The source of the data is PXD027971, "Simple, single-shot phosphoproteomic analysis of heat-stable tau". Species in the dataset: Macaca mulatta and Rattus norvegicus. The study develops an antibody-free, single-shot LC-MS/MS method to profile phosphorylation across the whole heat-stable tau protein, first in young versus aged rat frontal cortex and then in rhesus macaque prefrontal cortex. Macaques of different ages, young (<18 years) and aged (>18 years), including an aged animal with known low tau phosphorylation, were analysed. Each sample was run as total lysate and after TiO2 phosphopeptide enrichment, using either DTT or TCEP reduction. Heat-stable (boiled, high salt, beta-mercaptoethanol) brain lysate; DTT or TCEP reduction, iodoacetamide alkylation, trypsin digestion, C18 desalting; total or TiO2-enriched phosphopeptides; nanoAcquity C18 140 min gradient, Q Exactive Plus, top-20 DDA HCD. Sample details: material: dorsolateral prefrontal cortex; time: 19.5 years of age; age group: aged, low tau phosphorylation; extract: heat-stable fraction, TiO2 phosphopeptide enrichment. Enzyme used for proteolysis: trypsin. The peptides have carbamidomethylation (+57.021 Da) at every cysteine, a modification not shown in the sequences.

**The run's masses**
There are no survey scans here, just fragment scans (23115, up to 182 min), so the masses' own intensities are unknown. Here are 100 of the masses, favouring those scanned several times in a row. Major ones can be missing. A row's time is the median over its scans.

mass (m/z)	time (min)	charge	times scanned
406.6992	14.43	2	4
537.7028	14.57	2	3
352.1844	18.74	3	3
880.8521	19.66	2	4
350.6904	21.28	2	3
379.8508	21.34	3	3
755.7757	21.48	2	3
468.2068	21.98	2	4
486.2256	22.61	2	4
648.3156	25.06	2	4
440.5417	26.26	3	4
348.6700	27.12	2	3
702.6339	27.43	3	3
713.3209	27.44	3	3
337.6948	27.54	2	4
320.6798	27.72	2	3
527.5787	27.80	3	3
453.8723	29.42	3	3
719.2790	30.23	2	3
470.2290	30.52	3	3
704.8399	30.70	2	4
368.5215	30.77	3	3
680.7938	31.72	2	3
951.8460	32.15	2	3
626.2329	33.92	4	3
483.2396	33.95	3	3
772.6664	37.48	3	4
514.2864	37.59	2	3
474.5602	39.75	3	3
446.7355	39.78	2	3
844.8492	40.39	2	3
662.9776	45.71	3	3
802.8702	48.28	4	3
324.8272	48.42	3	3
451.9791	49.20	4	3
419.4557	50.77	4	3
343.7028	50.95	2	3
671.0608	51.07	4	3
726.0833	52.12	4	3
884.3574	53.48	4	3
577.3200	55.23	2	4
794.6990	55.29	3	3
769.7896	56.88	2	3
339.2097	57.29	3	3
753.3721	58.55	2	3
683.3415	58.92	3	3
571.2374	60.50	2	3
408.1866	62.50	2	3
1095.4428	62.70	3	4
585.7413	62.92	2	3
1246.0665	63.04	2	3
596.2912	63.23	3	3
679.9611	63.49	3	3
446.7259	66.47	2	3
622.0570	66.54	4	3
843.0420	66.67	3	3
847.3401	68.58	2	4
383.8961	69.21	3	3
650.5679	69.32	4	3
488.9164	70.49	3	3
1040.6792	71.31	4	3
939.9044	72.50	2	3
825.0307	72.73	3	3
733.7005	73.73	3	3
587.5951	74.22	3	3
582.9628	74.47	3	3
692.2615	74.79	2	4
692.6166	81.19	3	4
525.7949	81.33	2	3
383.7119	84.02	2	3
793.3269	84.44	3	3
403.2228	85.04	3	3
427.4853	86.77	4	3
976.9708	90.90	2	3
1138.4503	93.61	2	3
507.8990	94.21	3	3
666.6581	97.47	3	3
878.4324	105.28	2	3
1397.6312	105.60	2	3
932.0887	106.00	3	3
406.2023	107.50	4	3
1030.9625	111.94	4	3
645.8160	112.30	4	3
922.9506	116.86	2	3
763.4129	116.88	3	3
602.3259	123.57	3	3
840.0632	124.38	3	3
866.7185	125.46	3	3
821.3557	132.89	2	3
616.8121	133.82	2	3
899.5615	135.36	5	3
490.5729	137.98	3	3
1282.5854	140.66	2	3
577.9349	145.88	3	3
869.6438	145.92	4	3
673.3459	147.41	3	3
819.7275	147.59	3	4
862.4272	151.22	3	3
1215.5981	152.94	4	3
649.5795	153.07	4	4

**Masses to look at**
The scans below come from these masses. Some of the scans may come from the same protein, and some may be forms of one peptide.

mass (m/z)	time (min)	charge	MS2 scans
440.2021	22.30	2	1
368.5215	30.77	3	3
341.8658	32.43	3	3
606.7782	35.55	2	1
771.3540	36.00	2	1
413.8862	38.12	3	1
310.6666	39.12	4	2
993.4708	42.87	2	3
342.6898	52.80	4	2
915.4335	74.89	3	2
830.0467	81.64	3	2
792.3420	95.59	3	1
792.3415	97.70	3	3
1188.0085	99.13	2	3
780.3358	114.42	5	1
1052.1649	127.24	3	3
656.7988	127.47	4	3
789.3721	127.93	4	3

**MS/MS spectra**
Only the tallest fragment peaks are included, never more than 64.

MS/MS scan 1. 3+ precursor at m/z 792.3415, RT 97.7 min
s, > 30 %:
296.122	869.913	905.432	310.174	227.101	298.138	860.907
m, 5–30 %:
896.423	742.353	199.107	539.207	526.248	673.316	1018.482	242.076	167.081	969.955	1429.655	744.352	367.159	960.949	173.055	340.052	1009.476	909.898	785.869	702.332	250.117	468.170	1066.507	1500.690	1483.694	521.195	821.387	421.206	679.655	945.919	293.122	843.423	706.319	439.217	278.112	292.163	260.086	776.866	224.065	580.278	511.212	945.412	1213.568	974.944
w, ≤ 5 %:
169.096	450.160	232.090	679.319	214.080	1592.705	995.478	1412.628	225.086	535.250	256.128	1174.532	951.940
Fragment annotation: 310.17 -> y2 +YK, 439.22 -> y3 +E, 526.25 -> y4 +S, 673.32 -> y5 +F, 744.35 -> y6 +A, 843.42 -> y7 +V, 1483.69 -> y12, 742.35 -> y12++, 785.87 -> y13++ +S, 821.39 -> y14++ +A, 869.91 -> y15++ +P, 905.43 -> y16++ +A, 969.96 -> y17++ +E, 1018.48 -> y18++ +P, 679.32 -> y18+++, 173.06 -> b2 +DG, 340.05 -> b3 +S(ph), 292.16 -> y2-H2O, 421.21 -> y3-H2O, 776.87 -> y13-H2O++, 860.91 -> y15-H2O++, 896.42 -> y16-H2O++, 960.95 -> y17-H2O++, 1009.48 -> y18-H2O++, 242.08 -> b3-H3PO4, 468.17 -> b5-H3PO4, 539.21 -> b6-H3PO4, 169.10 -> internal-AP, 199.11 -> internal-PE-CO, 227.10 -> internal-PE, 256.13 -> internal-PAS, 298.14 -> internal-PEA, 679.66 -> y18+++ 13C
Best candidate: DGS(ph)PEAPASPEREEVAFSEYK
Estimated probability: 90%
Alternatives: DGSPEAPAS(ph)PEREEVAFSEYK (confidence 10%)
The fragments leave the site open.
Source protein: Microtubule-associated protein (EGK_04746, G7N8T0)

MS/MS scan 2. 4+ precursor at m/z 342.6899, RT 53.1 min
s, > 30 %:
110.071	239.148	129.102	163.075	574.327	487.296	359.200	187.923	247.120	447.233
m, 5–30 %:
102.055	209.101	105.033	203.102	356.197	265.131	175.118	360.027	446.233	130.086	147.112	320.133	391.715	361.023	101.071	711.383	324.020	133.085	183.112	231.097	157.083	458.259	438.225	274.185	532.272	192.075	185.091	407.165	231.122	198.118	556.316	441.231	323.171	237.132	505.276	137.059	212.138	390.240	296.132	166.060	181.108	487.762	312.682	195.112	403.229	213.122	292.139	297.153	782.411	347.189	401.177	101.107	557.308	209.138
Fragment annotation: 147.11 -> y1 +K, 390.24 -> y3 +SR, 487.30 -> y4 +P, 574.33 -> y5 +S, 711.38 -> y6 +H, 356.20 -> y6++, 391.72 -> y7++ +A, 505.28 -> y9++ +VQ, 458.26 -> b4, 129.10 -> y1-H2O, 130.09 -> y1-NH3, 556.32 -> y5-H2O, 347.19 -> y6-H2O++, 447.23 -> y8-NH3++, 212.14 -> b2-H2O, 213.12 -> b2-NH3, 101.11 -> a1, 296.13 -> internal-AHS, 101.07 -> imm. Q, 102.06 -> imm. E, 110.07 -> imm. H
Best candidate: KTEVQAHSPSRK
Estimated probability: 99%
Source protein: Microtubule-associated protein (EGK_04746, G7N8T0)

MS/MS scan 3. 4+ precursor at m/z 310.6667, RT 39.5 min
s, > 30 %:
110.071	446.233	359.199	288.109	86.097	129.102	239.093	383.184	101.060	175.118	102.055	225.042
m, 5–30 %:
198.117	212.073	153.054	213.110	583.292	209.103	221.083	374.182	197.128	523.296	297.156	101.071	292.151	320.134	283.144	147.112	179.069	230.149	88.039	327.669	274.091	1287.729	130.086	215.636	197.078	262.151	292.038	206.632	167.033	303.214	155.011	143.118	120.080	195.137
Compared with scan 2, the neutral mass is about 128.09 Da lighter. Shifted by that mass, divided by the ion's charge: scan 2's y3 to 262.15 (y2 here), y5 to 446.23 (y4 here), y6 to 583.29 (y5 here), y6++ to 292.15 (y5++ here), y7++ to 327.67 (y6++ here).
Fragment annotation: 175.12 -> y1 +R, 262.15 -> y2 +S, 446.23 -> y4 +SP, 583.29 -> y5 +H, 292.15 -> y5++, 327.67 -> y6++ +A, 230.15 -> b2 +KT, 283.14 -> y5-H2O++, 383.18 -> y7-NH3++, 101.07 -> imm. Q, 102.06 -> imm. E, 110.07 -> imm. H
Best candidate: KTEVQAHSPSR
Estimated probability: 99%
Source protein: Microtubule-associated protein (EGK_04746, G7N8T0)

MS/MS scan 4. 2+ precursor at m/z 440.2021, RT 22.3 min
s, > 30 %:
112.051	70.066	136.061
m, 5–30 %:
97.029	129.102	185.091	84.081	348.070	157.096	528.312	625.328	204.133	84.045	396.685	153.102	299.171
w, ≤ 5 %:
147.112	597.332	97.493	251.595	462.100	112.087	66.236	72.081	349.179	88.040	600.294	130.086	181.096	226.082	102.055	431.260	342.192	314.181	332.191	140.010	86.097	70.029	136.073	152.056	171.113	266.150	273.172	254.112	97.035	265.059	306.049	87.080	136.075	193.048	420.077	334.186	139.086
Fragment annotation: 147.11 -> y1 +K, 204.13 -> y2 +G, 332.19 -> y3 +Q, 431.26 -> y4 +V, 528.31 -> y5 +P, 396.69 -> y7++ +PS(ph), 185.09 -> b2 +SP, 129.10 -> y1-H2O, 130.09 -> y1-NH3, 314.18 -> y3-H2O, 597.33 -> y6-H3PO4, 299.17 -> y6-H3PO4++, 254.11 -> b3-H3PO4, 157.10 -> a2, 70.07 -> imm. P, 72.08 -> imm. V, 84.05 -> imm. Q-NH3, 84.08 -> imm. K-NH3
Best candidate: SPS(ph)PVQGK
Estimated probability: 99%
Source protein: E3 ubiquitin-protein ligase ZFP91 (ZFP91, H9ZDX1)

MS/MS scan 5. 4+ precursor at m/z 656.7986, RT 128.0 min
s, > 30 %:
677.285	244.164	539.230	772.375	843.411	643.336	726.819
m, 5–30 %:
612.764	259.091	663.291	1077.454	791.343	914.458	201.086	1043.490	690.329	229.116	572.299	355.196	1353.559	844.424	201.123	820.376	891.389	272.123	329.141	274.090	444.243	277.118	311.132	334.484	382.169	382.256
Fragment annotation: 244.16 -> y2 +PK, 444.24 -> y4 +AE, 572.30 -> y5 +Q, 643.34 -> y6 +A, 772.38 -> y7 +E, 843.41 -> y8 +A, 914.46 -> y9 +A, 1043.49 -> y10 +E, 690.33 -> b6, 1077.45 -> b9 +EEE, 539.23 -> b9++, 612.76 -> b10++ +F, 1353.56 -> b11 +E, 677.29 -> b11++, 726.82 -> b12++ +V, 791.34 -> b13++ +E, 891.39 -> b15++ +EA, 355.20 -> y3-H2O, 201.09 -> internal-EA, 201.12 -> internal-EV-CO, 229.12 -> internal-EV, 259.09 -> internal-EE, 272.12 -> internal-EAA, 277.12 -> internal-EF, 311.13 -> internal-EAQ-H2O, 329.14 -> internal-EAQ
Best candidate: RPSPHDEEEFEVEEAAEAQAEPK
Estimated probability: 99%
Source protein: Microtubule-associated protein (EGK_04746, G7N8T0)

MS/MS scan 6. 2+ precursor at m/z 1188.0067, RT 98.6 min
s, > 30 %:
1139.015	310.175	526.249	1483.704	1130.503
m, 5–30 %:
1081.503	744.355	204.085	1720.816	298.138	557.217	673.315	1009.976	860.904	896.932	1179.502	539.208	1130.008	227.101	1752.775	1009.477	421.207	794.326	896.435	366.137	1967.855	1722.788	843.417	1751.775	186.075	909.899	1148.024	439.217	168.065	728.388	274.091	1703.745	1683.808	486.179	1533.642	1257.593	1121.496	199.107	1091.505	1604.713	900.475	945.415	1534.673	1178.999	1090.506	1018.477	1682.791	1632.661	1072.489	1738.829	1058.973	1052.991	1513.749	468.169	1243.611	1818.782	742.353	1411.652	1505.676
Same neutral mass as scan 1, at another charge. A modification may sit on another residue here, which would move the fragments between the two sites. Shared peaks include that scan's y2, y3, y4, y5, y6, y7, y12 and y12++.
Fragment annotation: 310.18 -> y2 +YK, 439.22 -> y3 +E, 526.25 -> y4 +S, 673.32 -> y5 +F, 744.36 -> y6 +A, 843.42 -> y7 +V, 1257.59 -> y10 +REE, 1483.70 -> y12 +PE, 742.35 -> y12++, 1818.78 -> y15 +PAS(ph), 909.90 -> y15++, 945.42 -> y16++ +A, 1130.50 -> y20++, 486.18 -> b5, 557.22 -> b6 +A, 421.21 -> y3-H2O, 1720.82 -> y15-H3PO4, 860.90 -> y15-H3PO4++, 896.44 -> y16-H3PO4++, 1009.48 -> y18-H3PO4++, 1052.99 -> y19-H3PO4++, 1081.50 -> y20-H3PO4++, 1121.50 -> y20-H2O++, 468.17 -> b5-H2O, 539.21 -> b6-H2O, 794.33 -> b9-H3PO4, 1604.71 -> b16-H3PO4, 1751.78 -> b17-H3PO4, 1967.86 -> b19-H3PO4, 1139.02 -> prec-H3PO4++, 1179.00 -> prec-H2O++, 1179.50 -> prec-NH3++, 199.11 -> internal-PE-CO, 227.10 -> internal-PE, 298.14 -> internal-PEA, 896.93 -> y16-H3PO4++ 13C, 1009.98 -> y18-H3PO4++ 13C, 1752.78 -> b17-H3PO4 13C
Best candidate: DGSPEAPAS(ph)PEREEVAFSEYK
Estimated probability: 99%
Source protein: Microtubule-associated protein (EGK_04746, G7N8T0)

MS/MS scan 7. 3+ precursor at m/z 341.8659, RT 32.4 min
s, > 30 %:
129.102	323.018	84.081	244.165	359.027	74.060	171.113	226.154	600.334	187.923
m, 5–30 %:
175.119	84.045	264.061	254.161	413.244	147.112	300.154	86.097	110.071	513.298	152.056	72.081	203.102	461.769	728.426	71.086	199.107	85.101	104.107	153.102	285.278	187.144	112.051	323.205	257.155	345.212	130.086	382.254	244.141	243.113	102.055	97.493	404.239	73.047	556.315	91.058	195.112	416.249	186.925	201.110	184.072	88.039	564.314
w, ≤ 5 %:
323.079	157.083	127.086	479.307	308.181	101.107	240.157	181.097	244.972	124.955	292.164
Fragment annotation: 147.11 -> y1 +K, 74.06 -> y1++, 244.17 -> y2 +P, 345.21 -> y3 +T, 416.25 -> y4 +A, 513.30 -> y5 +P, 257.16 -> y5++, 600.33 -> y6 +S, 728.43 -> y7 +K, 413.24 -> y8++ +P, 461.77 -> y9++ +P, 308.18 -> y9+++, 199.11 -> b2 +TP, 129.10 -> y1-H2O, 130.09 -> y1-NH3, 226.15 -> y2-H2O, 404.24 -> y8-H2O++, 181.10 -> b2-H2O, 171.11 -> a2, 323.21 -> internal-PPK, 84.08 -> imm. K-NH3, 101.11 -> imm. K
Best candidate: TPPKSPATPK
Estimated probability: 99%
Source protein: Microtubule-associated protein (EGK_04746, G7N8T0)

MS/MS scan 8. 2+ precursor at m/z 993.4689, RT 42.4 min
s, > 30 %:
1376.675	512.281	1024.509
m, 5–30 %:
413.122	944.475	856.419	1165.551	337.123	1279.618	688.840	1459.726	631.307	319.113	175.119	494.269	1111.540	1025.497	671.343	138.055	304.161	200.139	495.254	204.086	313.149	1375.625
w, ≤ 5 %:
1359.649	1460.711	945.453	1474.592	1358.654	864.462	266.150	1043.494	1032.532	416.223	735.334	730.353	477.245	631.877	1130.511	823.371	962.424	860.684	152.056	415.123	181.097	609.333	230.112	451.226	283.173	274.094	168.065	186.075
Fragment annotation: 175.12 -> y1 +R, 304.16 -> y2 +E, 631.31 -> y5 +PTE, 856.42 -> y7 +PQ, 1024.51 -> y9 +PA, 1111.54 -> y10 +S, 1279.62 -> y12 +PA, 1376.68 -> y13 +P, 688.84 -> y13++, 200.14 -> b2 +AK, 962.42 -> b9, 1130.51 -> b11 +PA, 1165.55 -> y11-NH3, 1358.65 -> y13-H2O, 1359.65 -> y13-NH3, 1459.73 -> y14-H3PO4, 730.35 -> y14-H3PO4++, 283.17 -> b3-H2O, 512.28 -> b5-H3PO4, 609.33 -> b6-H3PO4, 864.46 -> b9-H3PO4, 1032.53 -> b11-H3PO4, 944.48 -> prec-H3PO4++, 230.11 -> internal-TQ, 266.15 -> internal-PPA
Best candidate: AKTQT(ph)PPASPAPQPTEER
Estimated probability: 85%
Alternatives: AKT(ph)QTPPASPAPQPTEER (confidence 10%)
The fragments leave the site open.
Source protein: Src substrate cortactin (CTTN, A0A1D5RDP4)

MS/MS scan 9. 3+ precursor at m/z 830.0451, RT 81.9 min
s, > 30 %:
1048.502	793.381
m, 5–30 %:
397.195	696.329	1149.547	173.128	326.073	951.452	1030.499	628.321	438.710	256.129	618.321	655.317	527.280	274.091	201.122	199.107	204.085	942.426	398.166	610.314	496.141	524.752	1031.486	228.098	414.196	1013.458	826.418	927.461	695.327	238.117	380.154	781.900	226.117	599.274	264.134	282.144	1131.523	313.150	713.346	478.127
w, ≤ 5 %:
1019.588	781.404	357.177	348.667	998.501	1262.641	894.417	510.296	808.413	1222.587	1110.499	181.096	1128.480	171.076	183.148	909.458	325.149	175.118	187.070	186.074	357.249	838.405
Fragment annotation: 175.12 -> y1 +R, 599.27 -> y5, 696.33 -> y6 +P, 348.67 -> y6++, 793.38 -> y7 +P, 397.20 -> y7++, 894.42 -> y8 +T, 951.45 -> y9 +G, 1048.50 -> y10 +P, 524.75 -> y10++, 1149.55 -> y11 +T, 1262.64 -> y12 +I, 838.41 -> y17++, 326.07 -> b3 +S(ph)GT, 438.71 -> y8-H2O++, 1030.50 -> y10-H2O, 1031.49 -> y10-NH3, 1131.52 -> y11-H2O, 228.10 -> b3-H3PO4, 496.14 -> b5-H2O, 181.10 -> internal-TP-H2O, 199.11 -> internal-TP, 238.12 -> internal-TPG-H2O, 256.13 -> internal-TPG, 264.13 -> internal-PPS-H2O, 282.14 -> internal-PPS, 357.18 -> internal-TTPG, 414.20 -> internal-PGSTA, 527.28 -> internal-PGSTAI
Best candidate: S(ph)GTSTPTTPGSTAITPGTPPSYSSR
Estimated probability: 35%
Alternatives: SGT(ph)STPTTPGSTAITPGTPPSYSSR (confidence 25%); SGTST(ph)PTTPGSTAITPGTPPSYSSR (confidence 15%); SGTS(ph)TPTTPGSTAITPGTPPSYSSR (confidence 5%); anything else (confidence 20%)
The fragments leave the site open.
Source protein: Microtubule-associated protein (EGK_04746, G7N8T0)

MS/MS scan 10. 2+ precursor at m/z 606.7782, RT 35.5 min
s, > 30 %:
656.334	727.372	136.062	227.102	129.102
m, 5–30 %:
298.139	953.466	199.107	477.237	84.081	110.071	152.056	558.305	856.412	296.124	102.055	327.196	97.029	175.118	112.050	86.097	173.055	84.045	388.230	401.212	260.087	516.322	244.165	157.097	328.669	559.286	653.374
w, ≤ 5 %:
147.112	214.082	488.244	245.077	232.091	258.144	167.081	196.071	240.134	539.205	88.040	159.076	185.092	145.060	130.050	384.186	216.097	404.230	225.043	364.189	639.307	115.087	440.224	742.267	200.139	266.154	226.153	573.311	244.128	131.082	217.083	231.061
Against scan 6, this peptide measures about 1162.46 Da lighter. Moved by the same mass, divided by the ion's charge: that scan's y15 to 656.33 (y6 here), y15++ to 328.67 (y6++ here), y16++ to 364.19 (y7++ here).
Fragment annotation: 175.12 -> y1 +R, 401.21 -> y3 +PE, 488.24 -> y4 +S, 559.29 -> y5 +A, 656.33 -> y6 +P, 328.67 -> y6++, 727.37 -> y7 +A, 364.19 -> y7++, 856.41 -> y8 +E, 953.47 -> y9 +P, 477.24 -> y9++, 173.06 -> b2 +DG, 260.09 -> b3 +S, 384.19 -> y3-NH3, 639.31 -> y6-NH3, 539.21 -> b6-H2O, 88.04 -> a1, 145.06 -> a2, 232.09 -> a3, 131.08 -> internal-AS-CO, 157.10 -> internal-SP-CO, 159.08 -> internal-AS, 167.08 -> internal-SP-H2O, 185.09 -> internal-SP, 199.11 -> internal-PE-CO, 227.10 -> internal-PE, 240.13 -> internal-APA, 298.14 -> internal-PEA, 84.05 -> imm. E-H2O, 102.06 -> imm. E
Best candidate: DGSPEAPASPER
Estimated probability: 99%
Source protein: Microtubule-associated protein (EGK_04746, G7N8T0)

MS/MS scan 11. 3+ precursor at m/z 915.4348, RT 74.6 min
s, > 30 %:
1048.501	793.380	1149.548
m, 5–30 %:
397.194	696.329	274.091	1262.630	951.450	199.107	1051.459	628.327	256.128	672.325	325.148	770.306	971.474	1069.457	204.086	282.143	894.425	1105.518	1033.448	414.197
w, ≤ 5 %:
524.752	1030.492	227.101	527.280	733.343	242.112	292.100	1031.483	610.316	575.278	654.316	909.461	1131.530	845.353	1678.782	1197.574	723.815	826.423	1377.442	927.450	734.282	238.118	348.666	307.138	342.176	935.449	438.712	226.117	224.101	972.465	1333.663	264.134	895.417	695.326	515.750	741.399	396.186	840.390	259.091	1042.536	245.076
Fragment annotation: 696.33 -> y6, 348.67 -> y6++, 793.38 -> y7 +P, 397.19 -> y7++, 894.43 -> y8 +T, 951.45 -> y9 +G, 1048.50 -> y10 +P, 524.75 -> y10++, 1149.55 -> y11 +T, 575.28 -> y11++, 1262.63 -> y12 +I, 1333.66 -> y13 +A, 770.31 -> b8, 1069.46 -> b11 +PTT, 438.71 -> y8-H2O++, 1030.49 -> y10-H2O, 1031.48 -> y10-NH3, 515.75 -> y10-H2O++, 1131.53 -> y11-H2O, 672.33 -> b8-H3PO4, 971.47 -> b11-H3PO4, 199.11 -> internal-PT, 224.10 -> internal-PGS-H2O, 238.12 -> internal-TPG-H2O, 242.11 -> internal-PGS, 256.13 -> internal-TPG, 264.13 -> internal-PPS-H2O, 282.14 -> internal-PPS, 414.20 -> internal-PGSTA, 527.28 -> internal-PGSTAI
Best candidate: AGKSGTST(ph)PTTPGSTAITPGTPPSYSSR
Estimated probability: 30%
Alternatives: AGKS(ph)GTSTPTTPGSTAITPGTPPSYSSR (confidence 20%); AGKSGTS(ph)TPTTPGSTAITPGTPPSYSSR (confidence 20%); AGKSGT(ph)STPTTPGSTAITPGTPPSYSSR (confidence 15%); anything else (confidence 15%)
The fragments leave the site open.
Source protein: Microtubule-associated protein (EGK_04746, G7N8T0)

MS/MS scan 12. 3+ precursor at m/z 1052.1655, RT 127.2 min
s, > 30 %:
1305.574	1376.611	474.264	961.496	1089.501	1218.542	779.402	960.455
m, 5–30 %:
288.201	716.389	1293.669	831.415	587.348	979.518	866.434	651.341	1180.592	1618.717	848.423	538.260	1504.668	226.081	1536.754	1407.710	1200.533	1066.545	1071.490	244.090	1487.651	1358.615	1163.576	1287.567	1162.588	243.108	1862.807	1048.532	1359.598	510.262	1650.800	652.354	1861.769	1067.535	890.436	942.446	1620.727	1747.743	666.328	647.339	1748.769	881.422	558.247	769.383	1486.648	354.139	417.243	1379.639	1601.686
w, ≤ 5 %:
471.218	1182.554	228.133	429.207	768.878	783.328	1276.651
Fragment annotation: 288.20 -> y2 +LR, 417.24 -> y3 +E, 474.26 -> y4 +G, 587.35 -> y5 +L, 716.39 -> y6 +E, 831.42 -> y7 +D, 960.46 -> y8 +E, 1089.50 -> y9 +E, 1218.54 -> y10 +E, 1305.57 -> y11 +S, 1376.61 -> y12 +A, 1504.67 -> y13 +Q, 1618.72 -> y14 +N, 1747.74 -> y15 +E, 538.26 -> b5, 651.34 -> b6 +L, 779.40 -> b7 +Q, 866.43 -> b8 +S, 979.52 -> b9 +I, 1066.55 -> b10 +S, 1180.59 -> b11 +N, 1293.67 -> b12 +L, 647.34 -> b12++, 1407.71 -> b13 +N, 1536.75 -> b14 +E, 768.88 -> b14++, 1650.80 -> b15 +N, 942.45 -> y8-H2O, 1071.49 -> y9-H2O, 1200.53 -> y10-H2O, 1287.57 -> y11-H2O, 1486.65 -> y13-H2O, 1487.65 -> y13-NH3, 1601.69 -> y14-NH3, 848.42 -> b8-H2O, 961.50 -> b9-H2O, 1048.53 -> b10-H2O, 1162.59 -> b11-H2O, 1276.65 -> b12-NH3, 881.42 -> b16-NH3++, 510.26 -> a5, 226.08 -> internal-NE-H2O, 228.13 -> internal-NL, 243.11 -> internal-NQ, 244.09 -> internal-NE, 354.14 -> internal-ESH, 429.21 -> internal-SNLN, 471.22 -> internal-NLNE, 769.38 -> b14++ 13C
Best candidate: IAESHLQSISNLNENQASEEEDELGELR
Estimated probability: 99%
Source protein: Protein phosphatase 1 regulatory subunit 1B (PPP1R1B, F7CTZ0)

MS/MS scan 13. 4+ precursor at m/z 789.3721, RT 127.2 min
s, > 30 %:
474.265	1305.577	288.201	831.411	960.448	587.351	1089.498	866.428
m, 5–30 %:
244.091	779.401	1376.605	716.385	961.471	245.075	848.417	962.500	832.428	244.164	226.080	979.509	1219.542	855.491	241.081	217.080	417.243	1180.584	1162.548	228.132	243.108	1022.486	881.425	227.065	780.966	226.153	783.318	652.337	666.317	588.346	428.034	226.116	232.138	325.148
Same neutral mass as scan 12, at another charge and at about the same time. Shared peaks include scan 12's y4, y5, y6, y7, y8, y9, y11 and y12.
Fragment annotation: 288.20 -> y2 +LR, 417.24 -> y3 +E, 474.27 -> y4 +G, 587.35 -> y5 +L, 716.39 -> y6 +E, 831.41 -> y7 +D, 960.45 -> y8 +E, 1089.50 -> y9 +E, 1305.58 -> y11 +SE, 1376.61 -> y12 +A, 779.40 -> b7, 866.43 -> b8 +S, 979.51 -> b9 +I, 1180.58 -> b11 +SN, 1162.55 -> b21++, 848.42 -> b8-H2O, 962.50 -> b9-NH3, 881.43 -> b16-NH3++, 217.08 -> internal-ES, 226.08 -> internal-NE-H2O, 227.07 -> internal-ED-H2O, 228.13 -> internal-NL, 243.11 -> internal-NQ, 244.09 -> internal-NE, 245.08 -> internal-ED
Best candidate: IAESHLQSISNLNENQASEEEDELGELR
Estimated probability: 98%
Source protein: Protein phosphatase 1 regulatory subunit 1B (PPP1R1B, F7CTZ0)

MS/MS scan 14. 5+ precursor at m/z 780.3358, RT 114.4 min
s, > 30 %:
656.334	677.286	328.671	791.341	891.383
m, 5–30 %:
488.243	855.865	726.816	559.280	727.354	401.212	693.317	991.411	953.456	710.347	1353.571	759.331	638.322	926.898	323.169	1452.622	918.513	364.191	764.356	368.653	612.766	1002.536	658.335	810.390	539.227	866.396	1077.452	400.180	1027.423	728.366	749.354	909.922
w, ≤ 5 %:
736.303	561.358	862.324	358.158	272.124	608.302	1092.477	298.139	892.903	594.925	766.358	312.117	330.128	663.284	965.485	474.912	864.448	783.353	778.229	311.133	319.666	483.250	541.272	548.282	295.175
Compared with scan 5, this peptide measures about 1273.48 Da heavier. Shared peaks include that scan's b9, b9++, b10++, b11, b11++, b12++, b13++ and b15++.
Fragment annotation: 401.21 -> y3 +PER, 488.24 -> y4 +S, 559.28 -> y5 +A, 656.33 -> y6 +P, 328.67 -> y6++, 364.19 -> y7++ +A, 953.46 -> y9 +PE, 759.33 -> y14++, 1077.45 -> b9, 539.23 -> b9++, 612.77 -> b10++ +F, 1353.57 -> b11 +E, 677.29 -> b11++, 1452.62 -> b12 +V, 726.82 -> b12++, 791.34 -> b13++ +E, 855.87 -> b14++ +E, 891.38 -> b15++ +A, 926.90 -> b16++ +A, 991.41 -> b17++ +E, 541.27 -> y5-H2O, 638.32 -> y6-H2O, 319.67 -> y6-H2O++, 710.35 -> y7-NH3, 810.39 -> y16-H3PO4++, 909.92 -> y18-H3PO4++, 272.12 -> internal-EAA, 298.14 -> internal-AEP, 312.12 -> internal-EEA-H2O, 330.13 -> internal-EEA, 358.16 -> internal-EVE, 400.18 -> internal-AEAQ
Best candidate: RPSPHDEEEFEVEEAAEAQAEPKDGS(ph)PEAPASPER
Estimated probability: 90%
Source protein: Microtubule-associated protein (EGK_04746, G7N8T0)

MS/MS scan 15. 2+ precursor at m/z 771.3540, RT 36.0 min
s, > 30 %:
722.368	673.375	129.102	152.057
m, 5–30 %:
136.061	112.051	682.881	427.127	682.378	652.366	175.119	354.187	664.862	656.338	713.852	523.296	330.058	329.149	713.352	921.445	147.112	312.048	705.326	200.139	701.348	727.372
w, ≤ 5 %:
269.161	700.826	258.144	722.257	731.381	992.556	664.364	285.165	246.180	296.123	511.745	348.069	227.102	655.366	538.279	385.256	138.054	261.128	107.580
Fragment annotation: none
Best candidate: no confident match

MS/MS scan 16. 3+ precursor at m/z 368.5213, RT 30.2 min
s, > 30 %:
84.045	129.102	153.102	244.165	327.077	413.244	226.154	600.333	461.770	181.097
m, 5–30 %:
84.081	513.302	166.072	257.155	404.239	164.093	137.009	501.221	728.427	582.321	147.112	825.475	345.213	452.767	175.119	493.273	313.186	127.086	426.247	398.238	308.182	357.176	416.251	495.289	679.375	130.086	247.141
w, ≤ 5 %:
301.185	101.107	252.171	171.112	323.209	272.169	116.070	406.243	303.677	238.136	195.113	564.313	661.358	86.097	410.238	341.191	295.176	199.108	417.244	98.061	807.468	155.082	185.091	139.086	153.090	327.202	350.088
Compared with scan 7, the neutral mass is about 79.97 Da heavier. The peaks in common include scan 7's y4, y5, y5++, y6, y7, y8++, y9++ and y9+++.
Fragment annotation: 147.11 -> y1 +K, 244.17 -> y2 +P, 345.21 -> y3 +T, 416.25 -> y4 +A, 513.30 -> y5 +P, 257.16 -> y5++, 600.33 -> y6 +S, 728.43 -> y7 +K, 825.48 -> y8 +P, 413.24 -> y8++, 461.77 -> y9++ +P, 308.18 -> y9+++, 129.10 -> y1-H2O, 130.09 -> y1-NH3, 226.15 -> y2-H2O, 327.20 -> y3-H2O, 398.24 -> y4-H2O, 495.29 -> y5-H2O, 582.32 -> y6-H2O, 807.47 -> y8-H2O, 404.24 -> y8-H2O++, 452.77 -> y9-H2O++, 181.10 -> b2-H3PO4, 406.24 -> b4-H3PO4, 493.27 -> b5-H3PO4, 247.14 -> b5-H3PO4++, 661.36 -> b7-H3PO4, 171.11 -> internal-TP-CO, 185.09 -> internal-SP, 195.11 -> internal-PP, 199.11 -> internal-TP, 295.18 -> internal-PKS-H2O, 313.19 -> internal-PKS, 323.21 -> internal-PPK, 357.18 -> internal-SPAT, 410.24 -> internal-PPKS, 84.08 -> imm. K-NH3, 101.11 -> imm. K
Best candidate: T(ph)PPKSPATPK
Estimated probability: 99%
Source protein: Microtubule-associated protein (EGK_04746, G7N8T0)

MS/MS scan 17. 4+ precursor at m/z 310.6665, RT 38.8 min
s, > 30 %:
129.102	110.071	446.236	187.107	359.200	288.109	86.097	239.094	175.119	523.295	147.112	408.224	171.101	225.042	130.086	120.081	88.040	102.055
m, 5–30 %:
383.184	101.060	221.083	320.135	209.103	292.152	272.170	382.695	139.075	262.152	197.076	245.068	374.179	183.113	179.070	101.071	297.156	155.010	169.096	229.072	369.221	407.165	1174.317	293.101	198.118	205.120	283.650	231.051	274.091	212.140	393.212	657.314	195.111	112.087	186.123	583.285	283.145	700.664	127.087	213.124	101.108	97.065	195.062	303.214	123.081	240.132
The same precursor as scan 3. Shared peaks include scan 3's y1, y2, y4 and y5++.
Fragment annotation: 175.12 -> y1 +R, 262.15 -> y2 +S, 446.24 -> y4 +SP, 292.15 -> y5++ +H, 359.20 -> b3 +KTE, 171.10 -> y3-H2O++, 283.15 -> y5-H2O++, 382.70 -> y7-H2O++, 383.18 -> y7-NH3++, 212.14 -> b2-H2O, 213.12 -> b2-NH3, 101.11 -> a1, 101.07 -> imm. Q, 102.06 -> imm. E, 110.07 -> imm. H, 112.09 -> imm. R-NH3
Best candidate: KTEVQAHSPSR
Estimated probability: 99%
Source protein: Microtubule-associated protein (EGK_04746, G7N8T0)

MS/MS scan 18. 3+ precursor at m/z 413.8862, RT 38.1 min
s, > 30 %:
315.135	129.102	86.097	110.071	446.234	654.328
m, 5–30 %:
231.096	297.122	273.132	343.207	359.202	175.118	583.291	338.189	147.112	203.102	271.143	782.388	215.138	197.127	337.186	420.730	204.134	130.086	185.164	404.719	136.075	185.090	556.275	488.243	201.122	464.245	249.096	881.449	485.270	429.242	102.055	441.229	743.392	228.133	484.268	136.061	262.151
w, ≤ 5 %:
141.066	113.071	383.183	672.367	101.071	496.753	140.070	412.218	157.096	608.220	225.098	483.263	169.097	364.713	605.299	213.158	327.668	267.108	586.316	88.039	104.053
Same neutral mass as scan 17, in a different charge state. The peaks in common include that scan's y1, y2 and y4.
Fragment annotation: 175.12 -> y1 +R, 262.15 -> y2 +S, 359.20 -> y3 +P, 446.23 -> y4 +S, 583.29 -> y5 +H, 654.33 -> y6 +A, 327.67 -> y6++, 782.39 -> y7 +Q, 556.28 -> y10++ +TEV, 586.32 -> b5, 881.45 -> b8 +AHS, 441.23 -> b8++, 383.18 -> y7-NH3++, 496.75 -> y9-H2O++, 101.07 -> imm. Q, 102.06 -> imm. E, 110.07 -> imm. H
Best candidate: KTEVQAHSPSR
Estimated probability: 99%
Source protein: Microtubule-associated protein (EGK_04746, G7N8T0)

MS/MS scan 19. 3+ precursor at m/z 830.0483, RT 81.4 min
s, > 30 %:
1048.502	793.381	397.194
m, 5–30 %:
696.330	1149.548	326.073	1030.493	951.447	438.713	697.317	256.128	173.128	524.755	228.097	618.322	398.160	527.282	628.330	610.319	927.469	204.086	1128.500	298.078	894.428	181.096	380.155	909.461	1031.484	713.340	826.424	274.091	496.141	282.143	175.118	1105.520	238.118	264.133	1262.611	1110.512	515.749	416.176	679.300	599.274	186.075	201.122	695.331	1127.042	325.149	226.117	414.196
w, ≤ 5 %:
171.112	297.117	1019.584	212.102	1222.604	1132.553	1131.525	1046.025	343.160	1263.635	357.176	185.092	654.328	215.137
Fragment annotation: 175.12 -> y1 +R, 599.27 -> y5, 696.33 -> y6 +P, 793.38 -> y7 +P, 397.19 -> y7++, 894.43 -> y8 +T, 951.45 -> y9 +G, 1048.50 -> y10 +P, 524.76 -> y10++, 1149.55 -> y11 +T, 1132.55 -> y23++, 326.07 -> b3 +S(ph)GT, 679.30 -> y6-NH3, 438.71 -> y8-H2O++, 1030.49 -> y10-H2O, 1031.48 -> y10-NH3, 515.75 -> y10-H2O++, 228.10 -> b3-H3PO4, 416.18 -> b5-H3PO4, 496.14 -> b5-H2O, 298.08 -> a3, 185.09 -> internal-PS, 215.14 -> internal-IT, 238.12 -> internal-TPG-H2O, 256.13 -> internal-TPG, 264.13 -> internal-PPS-H2O, 282.14 -> internal-PPS, 343.16 -> internal-TPGS, 357.18 -> internal-TTPG, 414.20 -> internal-PGSTA, 527.28 -> internal-PGSTAI
Best candidate: S(ph)GTSTPTTPGSTAITPGTPPSYSSR
Estimated probability: 45%
Alternatives: SGT(ph)STPTTPGSTAITPGTPPSYSSR (confidence 25%); SGTST(ph)PTTPGSTAITPGTPPSYSSR (confidence 15%); SGTS(ph)TPTTPGSTAITPGTPPSYSSR (confidence 5%)
The fragments leave the site open.
Source protein: Microtubule-associated protein (EGK_04746, G7N8T0)

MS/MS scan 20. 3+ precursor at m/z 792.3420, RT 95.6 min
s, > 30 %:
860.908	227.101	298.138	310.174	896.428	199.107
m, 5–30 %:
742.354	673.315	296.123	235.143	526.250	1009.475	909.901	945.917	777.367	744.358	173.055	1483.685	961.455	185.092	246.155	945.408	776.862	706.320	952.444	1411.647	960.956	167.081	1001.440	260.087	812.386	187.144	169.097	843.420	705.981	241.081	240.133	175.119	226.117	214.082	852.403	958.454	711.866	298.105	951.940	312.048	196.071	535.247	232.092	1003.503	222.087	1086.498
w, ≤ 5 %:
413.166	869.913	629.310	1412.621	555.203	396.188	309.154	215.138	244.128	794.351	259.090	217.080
The same precursor as scan 1, but 2 min earlier. A modification may sit on another residue here, which would move the fragments between the two sites. The peaks in common include scan 1's b2, y2, y4, y5, y6, y7, y12 and y12++.
Fragment annotation: 310.17 -> y2 +YK, 526.25 -> y4 +SE, 673.32 -> y5 +F, 744.36 -> y6 +A, 843.42 -> y7 +V, 629.31 -> y10++ +REE, 1483.69 -> y12 +PE, 742.35 -> y12++, 909.90 -> y15++ +PAS(ph), 945.41 -> y16++ +A, 705.98 -> y18+++ +PE, 173.06 -> b2 +DG, 260.09 -> b3 +S, 776.86 -> y13-H3PO4++, 812.39 -> y14-H3PO4++, 860.91 -> y15-H3PO4++, 896.43 -> y16-H3PO4++, 960.96 -> y17-H3PO4++, 1001.44 -> y17-NH3++, 1009.48 -> y18-H3PO4++, 232.09 -> a3, 167.08 -> internal-SP-H2O, 169.10 -> internal-AP, 185.09 -> internal-SP, 199.11 -> internal-PE-CO, 217.08 -> internal-SE, 227.10 -> internal-PE, 240.13 -> internal-APA, 241.08 -> internal-EE-H2O, 259.09 -> internal-EE, 298.14 -> internal-PEA, 706.32 -> y18+++ 13C, 777.37 -> y13-H3PO4++ 13C, 945.92 -> y16++ 13C, 961.46 -> y17-H3PO4++ 13C
Best candidate: DGSPEAPAS(ph)PEREEVAFSEYK
Estimated probability: 99%
Source protein: Microtubule-associated protein (EGK_04746, G7N8T0)

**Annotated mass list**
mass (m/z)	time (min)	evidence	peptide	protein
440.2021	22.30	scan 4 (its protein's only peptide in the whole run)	SPS(ph)PVQGK	ZFP91 (rests on one peptide)
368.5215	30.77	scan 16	T(ph)PPKSPATPK	Microtubule-associated protein (G7N8T0)
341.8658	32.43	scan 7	TPPKSPATPK	Microtubule-associated protein (G7N8T0)
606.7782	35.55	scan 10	DGSPEAPASPER	Microtubule-associated protein (G7N8T0)
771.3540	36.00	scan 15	unlabelled	-
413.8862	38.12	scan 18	KTEVQAHSPSR	Microtubule-associated protein (G7N8T0)
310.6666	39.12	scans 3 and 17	KTEVQAHSPSR	Microtubule-associated protein (G7N8T0)
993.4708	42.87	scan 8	AKTQT(ph)PPASPAPQPTEER (site uncertain)	CTTN
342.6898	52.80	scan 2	KTEVQAHSPSRK	Microtubule-associated protein (G7N8T0)
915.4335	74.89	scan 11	AGKSGTST(ph)PTTPGSTAITPGTPPSYSSR (site uncertain)	Microtubule-associated protein (G7N8T0)
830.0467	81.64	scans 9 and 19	S(ph)GTSTPTTPGSTAITPGTPPSYSSR (site uncertain)	Microtubule-associated protein (G7N8T0)
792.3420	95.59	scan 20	DGSPEAPAS(ph)PEREEVAFSEYK	Microtubule-associated protein (G7N8T0)
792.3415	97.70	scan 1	DGS(ph)PEAPASPEREEVAFSEYK (site uncertain)	Microtubule-associated protein (G7N8T0)
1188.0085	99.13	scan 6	DGSPEAPAS(ph)PEREEVAFSEYK	Microtubule-associated protein (G7N8T0)
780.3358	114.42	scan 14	RPSPHDEEEFEVEEAAEAQAEPKDGS(ph)PEAPASPER	Microtubule-associated protein (G7N8T0)
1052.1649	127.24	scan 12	IAESHLQSISNLNENQASEEEDELGELR	PPP1R1B
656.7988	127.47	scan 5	RPSPHDEEEFEVEEAAEAQAEPK	Microtubule-associated protein (G7N8T0)
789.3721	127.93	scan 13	IAESHLQSISNLNENQASEEEDELGELR	PPP1R1B

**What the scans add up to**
- Scans 1, 2, 3, 5, 6, 7, 9, 10, 11, 14, 16, 17, 18, 19 and 20: 9 peptides of Microtubule-associated protein (EGK_04746, G7N8T0). These scans cover residues 1322-1365, 1473-1484, 1585-1612 and 1649-1658 of its 1827 residues.